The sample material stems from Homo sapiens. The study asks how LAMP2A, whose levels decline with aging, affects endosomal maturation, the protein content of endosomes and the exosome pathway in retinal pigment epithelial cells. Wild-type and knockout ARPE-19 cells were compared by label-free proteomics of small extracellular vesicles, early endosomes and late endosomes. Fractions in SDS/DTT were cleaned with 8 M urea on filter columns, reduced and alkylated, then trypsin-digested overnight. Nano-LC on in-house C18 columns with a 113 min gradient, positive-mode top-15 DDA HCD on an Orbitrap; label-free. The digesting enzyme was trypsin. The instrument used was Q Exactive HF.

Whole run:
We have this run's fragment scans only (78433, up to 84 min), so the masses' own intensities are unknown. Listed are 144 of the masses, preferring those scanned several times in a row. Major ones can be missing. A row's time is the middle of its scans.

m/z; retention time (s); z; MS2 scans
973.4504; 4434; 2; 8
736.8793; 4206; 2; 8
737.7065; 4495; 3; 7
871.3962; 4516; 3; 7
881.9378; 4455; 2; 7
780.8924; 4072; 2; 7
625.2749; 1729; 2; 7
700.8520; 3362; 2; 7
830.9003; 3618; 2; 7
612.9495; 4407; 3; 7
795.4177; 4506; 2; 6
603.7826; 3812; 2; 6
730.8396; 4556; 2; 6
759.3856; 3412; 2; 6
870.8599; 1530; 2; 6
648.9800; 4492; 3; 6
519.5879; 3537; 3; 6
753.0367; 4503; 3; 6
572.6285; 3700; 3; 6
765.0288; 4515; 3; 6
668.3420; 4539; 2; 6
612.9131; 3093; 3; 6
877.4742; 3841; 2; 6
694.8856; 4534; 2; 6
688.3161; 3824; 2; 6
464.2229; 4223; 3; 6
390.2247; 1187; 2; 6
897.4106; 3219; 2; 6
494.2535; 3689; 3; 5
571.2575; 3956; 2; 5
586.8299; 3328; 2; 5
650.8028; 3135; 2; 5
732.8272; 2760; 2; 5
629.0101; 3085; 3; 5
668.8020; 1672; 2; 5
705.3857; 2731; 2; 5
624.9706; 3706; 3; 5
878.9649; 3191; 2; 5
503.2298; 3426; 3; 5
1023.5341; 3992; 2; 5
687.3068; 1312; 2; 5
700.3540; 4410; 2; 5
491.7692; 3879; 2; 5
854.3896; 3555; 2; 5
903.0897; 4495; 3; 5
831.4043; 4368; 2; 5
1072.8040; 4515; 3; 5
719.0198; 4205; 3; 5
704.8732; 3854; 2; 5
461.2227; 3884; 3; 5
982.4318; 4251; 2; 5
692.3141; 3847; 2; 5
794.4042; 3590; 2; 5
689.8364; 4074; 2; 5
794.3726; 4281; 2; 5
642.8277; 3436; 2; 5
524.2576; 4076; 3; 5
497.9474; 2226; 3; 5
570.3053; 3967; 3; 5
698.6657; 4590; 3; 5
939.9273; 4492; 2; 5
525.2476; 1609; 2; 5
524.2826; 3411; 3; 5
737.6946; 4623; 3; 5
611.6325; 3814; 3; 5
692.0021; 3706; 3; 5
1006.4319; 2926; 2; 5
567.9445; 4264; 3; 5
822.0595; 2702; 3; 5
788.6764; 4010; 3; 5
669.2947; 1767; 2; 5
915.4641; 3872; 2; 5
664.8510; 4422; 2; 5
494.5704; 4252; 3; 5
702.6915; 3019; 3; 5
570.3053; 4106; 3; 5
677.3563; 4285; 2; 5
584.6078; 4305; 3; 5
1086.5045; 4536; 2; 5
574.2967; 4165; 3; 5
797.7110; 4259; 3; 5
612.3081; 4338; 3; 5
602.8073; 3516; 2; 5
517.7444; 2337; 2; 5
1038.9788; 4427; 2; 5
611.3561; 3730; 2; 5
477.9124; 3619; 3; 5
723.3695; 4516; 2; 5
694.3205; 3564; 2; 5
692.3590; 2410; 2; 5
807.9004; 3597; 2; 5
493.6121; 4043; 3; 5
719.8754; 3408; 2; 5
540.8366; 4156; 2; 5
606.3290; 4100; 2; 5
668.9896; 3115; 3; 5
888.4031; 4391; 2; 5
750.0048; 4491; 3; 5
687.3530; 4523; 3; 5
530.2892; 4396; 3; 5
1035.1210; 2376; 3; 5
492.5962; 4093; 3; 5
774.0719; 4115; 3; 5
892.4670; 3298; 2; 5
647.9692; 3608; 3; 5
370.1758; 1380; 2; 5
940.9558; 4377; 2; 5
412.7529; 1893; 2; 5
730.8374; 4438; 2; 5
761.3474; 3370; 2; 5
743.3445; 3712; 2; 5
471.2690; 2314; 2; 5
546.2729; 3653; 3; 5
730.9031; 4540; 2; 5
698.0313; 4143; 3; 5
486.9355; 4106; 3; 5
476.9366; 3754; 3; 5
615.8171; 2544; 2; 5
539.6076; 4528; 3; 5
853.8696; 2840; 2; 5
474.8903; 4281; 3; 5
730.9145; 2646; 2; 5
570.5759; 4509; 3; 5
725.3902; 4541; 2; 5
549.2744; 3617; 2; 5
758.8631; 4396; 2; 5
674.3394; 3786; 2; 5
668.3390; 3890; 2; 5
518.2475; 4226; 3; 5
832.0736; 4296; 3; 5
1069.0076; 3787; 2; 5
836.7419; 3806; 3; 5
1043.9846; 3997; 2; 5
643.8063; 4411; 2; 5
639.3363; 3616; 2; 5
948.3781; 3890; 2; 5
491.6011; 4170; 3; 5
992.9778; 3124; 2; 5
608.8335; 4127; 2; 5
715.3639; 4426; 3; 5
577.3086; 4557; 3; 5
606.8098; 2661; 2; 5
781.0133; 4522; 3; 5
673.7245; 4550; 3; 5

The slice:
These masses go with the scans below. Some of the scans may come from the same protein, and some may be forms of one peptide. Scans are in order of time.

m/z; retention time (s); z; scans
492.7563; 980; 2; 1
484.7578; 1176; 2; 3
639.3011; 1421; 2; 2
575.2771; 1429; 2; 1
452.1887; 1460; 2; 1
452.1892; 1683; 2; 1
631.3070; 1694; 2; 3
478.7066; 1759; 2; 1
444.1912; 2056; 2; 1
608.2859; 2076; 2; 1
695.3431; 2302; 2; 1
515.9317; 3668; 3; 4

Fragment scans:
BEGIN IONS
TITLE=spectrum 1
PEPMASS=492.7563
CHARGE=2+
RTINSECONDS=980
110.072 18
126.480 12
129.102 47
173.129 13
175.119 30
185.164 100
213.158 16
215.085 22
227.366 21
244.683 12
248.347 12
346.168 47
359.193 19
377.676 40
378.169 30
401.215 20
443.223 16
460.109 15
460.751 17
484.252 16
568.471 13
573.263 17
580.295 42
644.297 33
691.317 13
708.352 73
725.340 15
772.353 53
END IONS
Top hit: VIQAM(ox)NHR - very strong, 99%
Protein: DnaJ homolog subfamily C member 13 (DNAJC13, O75165)
What each peak is: 175.119 is y1, 573.263 is y4, 644.297 is y5, 772.353 is y6, 443.223 is y7²⁺, 213.158 is b2, 580.295 is y5-CH4SO, 708.352 is y6-CH4SO, 378.169 is y6-NH3²⁺, 185.164 is a2, 484.252 is precursor-NH3²⁺, 110.072 is imm(H)

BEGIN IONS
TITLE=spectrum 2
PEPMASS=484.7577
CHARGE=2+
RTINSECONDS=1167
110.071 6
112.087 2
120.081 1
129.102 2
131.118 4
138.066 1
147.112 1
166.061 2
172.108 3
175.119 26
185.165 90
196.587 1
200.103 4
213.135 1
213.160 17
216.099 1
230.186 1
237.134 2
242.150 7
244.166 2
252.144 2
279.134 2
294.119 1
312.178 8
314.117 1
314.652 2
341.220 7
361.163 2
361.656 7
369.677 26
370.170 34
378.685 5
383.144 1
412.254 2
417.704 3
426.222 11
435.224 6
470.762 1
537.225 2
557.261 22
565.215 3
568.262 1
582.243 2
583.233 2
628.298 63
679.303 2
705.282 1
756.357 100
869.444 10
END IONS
Against scan 1, the neutral mass is about 16.00 Da lighter. Shared peaks include scan 1's b2 and y1. Shifted by that mass, divided by the ion's charge: that scan's y4 to 557.261, y5 to 628.298, y6 to 756.357, y7²⁺ to 435.224.
Top hit: VIQAMNHR - very strong, 99%
Protein: DnaJ homolog subfamily C member 13 (DNAJC13, O75165)
What each peak is: 175.119 is y1, 312.178 is y2, 426.222 is y3, 557.261 is y4, 279.134 is y4²⁺, 628.298 is y5, 314.652 is y5²⁺, 756.357 is y6, 378.685 is y6²⁺, 869.444 is y7, 435.224 is y7²⁺, 213.160 is b2, 341.220 is b3, 412.254 is b4, 370.170 is y6-NH3²⁺, 185.165 is a2, 172.108 is int(QA-CO), 200.103 is int(QA), 242.150 is int(IQ), 110.071 is imm(H), 112.087 is imm(R-NH3)

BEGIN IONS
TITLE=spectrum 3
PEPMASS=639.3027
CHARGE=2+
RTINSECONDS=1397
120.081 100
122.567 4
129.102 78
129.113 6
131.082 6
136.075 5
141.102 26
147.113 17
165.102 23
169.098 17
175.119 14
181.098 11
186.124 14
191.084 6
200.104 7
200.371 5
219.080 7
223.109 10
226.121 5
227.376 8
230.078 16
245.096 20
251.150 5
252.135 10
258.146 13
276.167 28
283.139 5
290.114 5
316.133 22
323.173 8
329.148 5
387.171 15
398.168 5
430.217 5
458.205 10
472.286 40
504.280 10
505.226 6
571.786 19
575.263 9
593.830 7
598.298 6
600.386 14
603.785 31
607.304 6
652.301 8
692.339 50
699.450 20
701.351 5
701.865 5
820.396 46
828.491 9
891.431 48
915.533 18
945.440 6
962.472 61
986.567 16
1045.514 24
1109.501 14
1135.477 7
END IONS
Top hit: APM(ox)AAQGMVETR - very strong, 99%
Protein: Guanine nucleotide-binding protein subunit alpha-13 (GNA13, Q14344)
What each peak is: 175.119 is y1, 276.167 is y2, 504.280 is y4, 692.339 is y6, 820.396 is y7, 891.431 is y8, 962.472 is y9, 1109.501 is y10, 603.785 is y11²⁺, 169.098 is b2, 316.133 is b3, 387.171 is b4, 458.205 is b5, 945.440 is y9-NH3, 1045.514 is y10-CH4SO, 571.786 is y11-CH4SO²⁺, 252.135 is b3-CH4SO, 323.173 is b4-CH4SO, 141.102 is a2, 607.304 is precursor-CH4SO²⁺, 290.114 is int(M(ox)AA), 129.113 is imm(R)

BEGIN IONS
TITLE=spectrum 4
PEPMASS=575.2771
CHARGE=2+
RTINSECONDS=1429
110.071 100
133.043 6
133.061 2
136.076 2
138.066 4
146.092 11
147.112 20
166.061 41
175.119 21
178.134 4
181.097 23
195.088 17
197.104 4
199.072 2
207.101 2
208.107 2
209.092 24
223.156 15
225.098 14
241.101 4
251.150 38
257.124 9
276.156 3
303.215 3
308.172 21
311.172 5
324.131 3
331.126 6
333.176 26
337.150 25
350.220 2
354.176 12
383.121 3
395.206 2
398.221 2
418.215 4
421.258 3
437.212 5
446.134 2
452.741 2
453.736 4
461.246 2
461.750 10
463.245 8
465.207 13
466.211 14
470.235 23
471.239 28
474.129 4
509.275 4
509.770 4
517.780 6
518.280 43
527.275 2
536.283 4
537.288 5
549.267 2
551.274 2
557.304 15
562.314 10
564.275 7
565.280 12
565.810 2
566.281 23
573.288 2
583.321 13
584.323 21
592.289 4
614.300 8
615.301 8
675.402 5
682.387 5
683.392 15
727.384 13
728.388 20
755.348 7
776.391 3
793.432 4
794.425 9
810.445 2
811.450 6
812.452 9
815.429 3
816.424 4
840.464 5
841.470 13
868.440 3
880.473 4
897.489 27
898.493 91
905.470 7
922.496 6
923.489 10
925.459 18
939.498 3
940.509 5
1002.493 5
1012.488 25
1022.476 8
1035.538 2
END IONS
Top hit: HSGLYAC(cam)SVR - very strong, 99%
Protein: Pregnancy-specific beta-1-glycoprotein 4 (PSG4, Q00888) (or a close relative)
What each peak is: 175.119 is y1, 592.289 is y5, 755.348 is y6, 868.440 is y7, 925.459 is y8, 1012.488 is y9, 225.098 is b2, 395.206 is b4, 197.104 is a2, 566.281 is precursor-H2O²⁺, 110.071 is imm(H), 133.043 is imm(C(cam)), 136.076 is imm(Y)

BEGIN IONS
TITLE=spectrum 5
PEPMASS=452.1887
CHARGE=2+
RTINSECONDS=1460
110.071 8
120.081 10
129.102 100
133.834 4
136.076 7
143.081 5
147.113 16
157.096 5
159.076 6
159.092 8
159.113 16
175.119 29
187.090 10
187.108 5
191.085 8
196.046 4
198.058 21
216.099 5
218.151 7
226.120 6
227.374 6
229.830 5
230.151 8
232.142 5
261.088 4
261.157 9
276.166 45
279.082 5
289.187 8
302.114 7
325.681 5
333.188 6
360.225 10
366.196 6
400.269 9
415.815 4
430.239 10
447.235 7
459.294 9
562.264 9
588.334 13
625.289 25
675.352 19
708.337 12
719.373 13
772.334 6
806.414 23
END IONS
Top hit: MM(ox)SFDTR - moderate, 70% / M(ox)MSFDTR - very weak, 20%
Too few site-determining ions to place the modification firmly.
Protein: Guanine nucleotide-binding protein subunit alpha-13 (GNA13, Q14344)
What each peak is for the first candidate: 175.119 is y1, 276.166 is y2, 625.289 is y5, 772.334 is y6, 279.082 is b2, 302.114 is b3-CH4SO, 120.081 is imm(F)

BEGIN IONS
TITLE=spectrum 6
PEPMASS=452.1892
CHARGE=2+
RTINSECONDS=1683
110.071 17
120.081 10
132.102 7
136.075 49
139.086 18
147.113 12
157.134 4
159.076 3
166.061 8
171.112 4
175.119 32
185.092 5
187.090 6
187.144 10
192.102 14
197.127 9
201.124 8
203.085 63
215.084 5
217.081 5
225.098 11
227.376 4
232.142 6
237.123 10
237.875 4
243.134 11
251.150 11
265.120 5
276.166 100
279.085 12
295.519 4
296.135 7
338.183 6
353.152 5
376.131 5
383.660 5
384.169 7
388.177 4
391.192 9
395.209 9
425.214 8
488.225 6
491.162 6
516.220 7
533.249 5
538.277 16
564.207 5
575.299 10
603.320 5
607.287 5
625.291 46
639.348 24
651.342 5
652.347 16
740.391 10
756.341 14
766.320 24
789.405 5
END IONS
Top hit: M(ox)MSFDTR - strong, 90% / MM(ox)SFDTR - very weak, 5%
Too few site-determining ions to place the modification firmly.
Protein: Guanine nucleotide-binding protein subunit alpha-13 (GNA13, Q14344)
What each peak is for the first candidate: 175.119 is y1, 276.166 is y2, 391.192 is y3, 625.291 is y5, 756.341 is y6, 279.085 is b2, 607.287 is y5-H2O, 215.084 is b2-CH4SO, 120.081 is imm(F)

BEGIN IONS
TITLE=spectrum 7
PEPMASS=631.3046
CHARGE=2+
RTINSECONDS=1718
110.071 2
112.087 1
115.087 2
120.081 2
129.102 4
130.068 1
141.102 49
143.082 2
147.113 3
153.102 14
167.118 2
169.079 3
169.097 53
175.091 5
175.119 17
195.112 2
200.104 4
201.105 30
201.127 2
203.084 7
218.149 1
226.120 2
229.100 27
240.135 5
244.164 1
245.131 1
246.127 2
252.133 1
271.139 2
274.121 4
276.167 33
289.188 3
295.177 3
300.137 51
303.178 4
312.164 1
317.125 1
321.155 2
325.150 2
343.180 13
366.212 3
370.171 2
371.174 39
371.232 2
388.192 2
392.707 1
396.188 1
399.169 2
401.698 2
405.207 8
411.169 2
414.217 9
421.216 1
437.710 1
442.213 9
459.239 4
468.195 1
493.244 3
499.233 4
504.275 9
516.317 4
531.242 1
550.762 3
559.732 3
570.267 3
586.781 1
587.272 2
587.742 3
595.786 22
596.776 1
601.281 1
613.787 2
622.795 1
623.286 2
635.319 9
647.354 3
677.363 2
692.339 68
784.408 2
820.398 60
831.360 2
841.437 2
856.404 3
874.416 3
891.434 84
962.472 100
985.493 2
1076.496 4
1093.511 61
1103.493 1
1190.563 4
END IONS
Against scan 3, the neutral mass is about 16.00 Da lighter. The peaks in common include scan 3's b2, y1, y2, y4, y6, y7, y8 and y9. Moved by the same mass, divided by the ion's charge: that scan's b3 to 300.137, b4 to 371.174, b5 to 442.213, y10 to 1093.511, y11²⁺ to 595.786.
Top hit: APMAAQGMVETR - very strong, 99%
Protein: Guanine nucleotide-binding protein subunit alpha-13 (GNA13, Q14344)
What each peak is: 175.119 is y1, 276.167 is y2, 405.207 is y3, 504.275 is y4, 635.319 is y5, 692.339 is y6, 820.398 is y7, 891.434 is y8, 962.472 is y9, 1093.511 is y10, 1190.563 is y11, 595.786 is y11²⁺, 169.097 is b2, 300.137 is b3, 371.174 is b4, 442.213 is b5, 570.267 is b6, 401.698 is y7-H2O²⁺, 874.416 is y8-NH3, 437.710 is y8-NH3²⁺, 586.781 is y11-H2O²⁺, 587.272 is y11-NH3²⁺, 141.102 is a2, 343.180 is a4, 414.217 is a5, 622.795 is precursor-NH3²⁺, 115.087 is int(AA-CO), 143.082 is int(AA), 175.091 is int(MA-CO), 200.104 is int(AQ), 201.105 is int(PM-CO), 203.084 is int(MA), 229.100 is int(PM), 271.139 is int(AAQ), 274.121 is int(MAA), 317.125 is int(QGM), 499.233 is int(PMAAQ), 112.087 is imm(R-NH3)

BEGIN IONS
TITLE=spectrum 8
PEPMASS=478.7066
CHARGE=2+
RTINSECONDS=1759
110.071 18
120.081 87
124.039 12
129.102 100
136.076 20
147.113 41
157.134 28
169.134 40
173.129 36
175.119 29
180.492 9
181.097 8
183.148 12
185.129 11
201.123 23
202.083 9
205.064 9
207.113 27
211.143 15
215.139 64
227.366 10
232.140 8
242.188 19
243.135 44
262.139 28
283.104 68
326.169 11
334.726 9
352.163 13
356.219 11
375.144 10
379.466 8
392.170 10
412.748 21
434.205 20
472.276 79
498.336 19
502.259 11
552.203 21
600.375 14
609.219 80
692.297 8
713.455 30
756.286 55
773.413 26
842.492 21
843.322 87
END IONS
Top hit: ISFGC(cam)C(cam)GR - very strong, 99%
Protein: Signal peptide peptidase-like 3 (SPPL3, Q8TCT6)
What each peak is: 175.119 is y1, 232.140 is y2, 392.170 is y3, 552.203 is y4, 609.219 is y5, 756.286 is y6, 843.322 is y7, 201.123 is b2, 375.144 is y3-NH3, 173.129 is a2, 120.081 is imm(F)
Probably co-isolated: LELKPIDK [z=2] - 147.113 is y1, 243.135 is b2, 262.139 is y2, 356.219 is b3, 472.276 is y4, 600.375 is y5, 713.455 is y6, 842.492 is y7

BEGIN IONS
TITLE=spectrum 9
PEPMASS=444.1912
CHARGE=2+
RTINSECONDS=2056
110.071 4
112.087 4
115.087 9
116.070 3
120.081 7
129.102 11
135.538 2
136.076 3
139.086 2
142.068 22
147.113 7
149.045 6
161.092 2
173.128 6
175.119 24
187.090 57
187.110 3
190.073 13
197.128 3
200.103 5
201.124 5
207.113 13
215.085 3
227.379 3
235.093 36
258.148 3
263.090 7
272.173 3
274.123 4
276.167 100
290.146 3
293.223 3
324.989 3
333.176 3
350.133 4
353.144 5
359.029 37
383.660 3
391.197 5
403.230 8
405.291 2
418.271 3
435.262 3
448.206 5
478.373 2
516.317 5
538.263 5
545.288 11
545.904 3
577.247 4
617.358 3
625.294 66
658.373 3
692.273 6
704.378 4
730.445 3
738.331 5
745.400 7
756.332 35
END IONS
Relative to scan 6, this peptide measures about 16.00 Da lighter. Shared peaks include scan 6's y1, y2, y3, y5 and y6. Shifted by that mass: scan 6's b2 to 263.090.
Top hit: MMSFDTR - very strong, 99%
Protein: Guanine nucleotide-binding protein subunit alpha-13 (GNA13, Q14344)
What each peak is: 175.119 is y1, 276.167 is y2, 391.197 is y3, 538.263 is y4, 625.294 is y5, 756.332 is y6, 263.090 is b2, 738.331 is y6-H2O, 235.093 is a2, 350.133 is int(SFD), 112.087 is imm(R-NH3), 120.081 is imm(F)

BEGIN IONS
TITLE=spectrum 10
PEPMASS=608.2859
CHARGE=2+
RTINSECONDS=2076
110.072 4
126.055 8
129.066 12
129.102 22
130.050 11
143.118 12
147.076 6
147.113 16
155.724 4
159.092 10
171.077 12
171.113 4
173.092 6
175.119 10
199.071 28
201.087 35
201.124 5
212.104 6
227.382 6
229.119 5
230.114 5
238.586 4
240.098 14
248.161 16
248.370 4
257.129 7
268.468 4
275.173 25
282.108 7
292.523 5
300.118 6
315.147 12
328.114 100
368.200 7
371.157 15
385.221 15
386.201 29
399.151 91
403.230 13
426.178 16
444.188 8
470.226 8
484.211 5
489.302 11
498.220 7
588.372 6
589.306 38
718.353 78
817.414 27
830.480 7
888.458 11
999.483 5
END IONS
Top hit: ESE(-h2o)AVEWQQK - weak, 60% / ES(-h2o)EAVEWQQK - very weak, 15% / E(-h2o)SEAVEWQQK - very weak, 15%
Too few site-determining ions to place the modification firmly.
Protein: Moesin (MSN, P26038)
What each peak is for the first candidate: 147.113 is y1, 275.173 is y2, 403.230 is y3, 589.306 is y4, 718.353 is y5, 817.414 is y6, 888.458 is y7, 999.483 is y8, 328.114 is b3, 399.151 is b4, 498.220 is b5, 129.102 is y1-H2O, 385.221 is y3-H2O, 386.201 is y3-NH3, 199.071 is b2-H2O, 300.118 is a3, 371.157 is a4, 470.226 is a5, 143.118 is int(AV-CO), 171.113 is int(AV), 201.124 is int(VE-CO), 229.119 is int(VE), 315.147 is int(WQ), 426.178 is int(EWQ-H2O), 444.188 is int(EWQ), 159.092 is imm(W)

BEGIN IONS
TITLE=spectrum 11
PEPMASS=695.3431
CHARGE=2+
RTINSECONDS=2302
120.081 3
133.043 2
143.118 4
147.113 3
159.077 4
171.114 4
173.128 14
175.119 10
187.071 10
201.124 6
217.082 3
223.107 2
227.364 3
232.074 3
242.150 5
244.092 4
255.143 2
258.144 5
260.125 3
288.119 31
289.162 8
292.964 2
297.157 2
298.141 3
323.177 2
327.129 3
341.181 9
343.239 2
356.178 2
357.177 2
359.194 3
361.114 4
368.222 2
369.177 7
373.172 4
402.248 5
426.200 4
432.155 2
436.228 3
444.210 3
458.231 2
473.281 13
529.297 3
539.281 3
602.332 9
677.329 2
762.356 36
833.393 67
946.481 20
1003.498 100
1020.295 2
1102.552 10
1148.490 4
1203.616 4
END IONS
Top hit: ADTVGLAC(cam)EAINR - very strong, 99%
Protein: DnaJ homolog subfamily C member 13 (DNAJC13, O75165)
What each peak is: 175.119 is y1, 289.162 is y2, 402.248 is y3, 473.281 is y4, 602.332 is y5, 762.356 is y6, 833.393 is y7, 946.481 is y8, 1003.498 is y9, 1203.616 is y11, 187.071 is b2, 288.119 is b3, 444.210 is b5, 373.172 is y6-NH3²⁺, 369.177 is b4-H2O, 426.200 is b5-H2O, 539.281 is b6-H2O, 159.077 is a2, 260.125 is a3, 143.118 is int(GL-CO), 171.114 is int(GL), 173.128 is int(TV-CO), 201.124 is int(TV), 217.082 is int(DT), 232.074 is int(AC(cam)), 242.150 is int(GLA), 258.144 is int(TVG), 432.155 is int(AC(cam)EA), 133.043 is imm(C(cam))

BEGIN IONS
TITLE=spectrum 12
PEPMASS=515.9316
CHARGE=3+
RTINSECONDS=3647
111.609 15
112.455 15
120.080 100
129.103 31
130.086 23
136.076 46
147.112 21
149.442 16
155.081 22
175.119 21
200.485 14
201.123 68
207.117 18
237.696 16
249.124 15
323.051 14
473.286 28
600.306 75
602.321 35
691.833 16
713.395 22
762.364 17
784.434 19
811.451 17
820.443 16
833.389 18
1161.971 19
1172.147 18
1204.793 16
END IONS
Compared with scan 11, this peptide measures about 156.10 Da heavier. The peaks in common include scan 11's y1, y4, y5, y6 and y7. Moved by the same mass: scan 11's b5 to 600.306 (b6 here).
Top hit: RADTVGLAC(cam)EAINR - strong, 90%
Protein: DnaJ homolog subfamily C member 13 (DNAJC13, O75165)
What each peak is: 175.119 is y1, 473.286 is y4, 602.321 is y5, 762.364 is y6, 833.389 is y7, 600.306 is b6, 713.395 is b7, 784.434 is b8

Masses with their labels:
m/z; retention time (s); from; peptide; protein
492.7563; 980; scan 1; VIQAM(ox)NHR; DNAJC13
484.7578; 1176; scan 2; VIQAMNHR; DNAJC13
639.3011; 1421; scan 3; APM(ox)AAQGMVETR; GNA13
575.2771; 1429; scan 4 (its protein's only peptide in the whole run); HSGLYAC(cam)SVR; PSG4 (or a close relative) (rests on one peptide)
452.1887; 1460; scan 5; MM(ox)SFDTR (site uncertain); GNA13
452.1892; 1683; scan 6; M(ox)MSFDTR (site uncertain); GNA13
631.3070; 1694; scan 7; APMAAQGMVETR; GNA13
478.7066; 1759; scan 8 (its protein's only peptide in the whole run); ISFGC(cam)C(cam)GR; SPPL3 (rests on one peptide)
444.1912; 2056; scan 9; MMSFDTR; GNA13
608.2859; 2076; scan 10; ESE(-h2o)AVEWQQK (site uncertain); MSN
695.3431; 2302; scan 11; ADTVGLAC(cam)EAINR; DNAJC13
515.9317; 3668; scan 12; RADTVGLAC(cam)EAINR; DNAJC13

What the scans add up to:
- Scans 1, 2, 11 and 12: 3 peptides of DnaJ homolog subfamily C member 13 (DNAJC13, O75165). These scans cover residues 2054-2061 and 2102-2115 of its 2243 residues.
- Scans 3, 5, 6, 7 and 9: 2 peptides of Guanine nucleotide-binding protein subunit alpha-13 (GNA13, Q14344). These scans cover residues 122-140 of its 377 residues.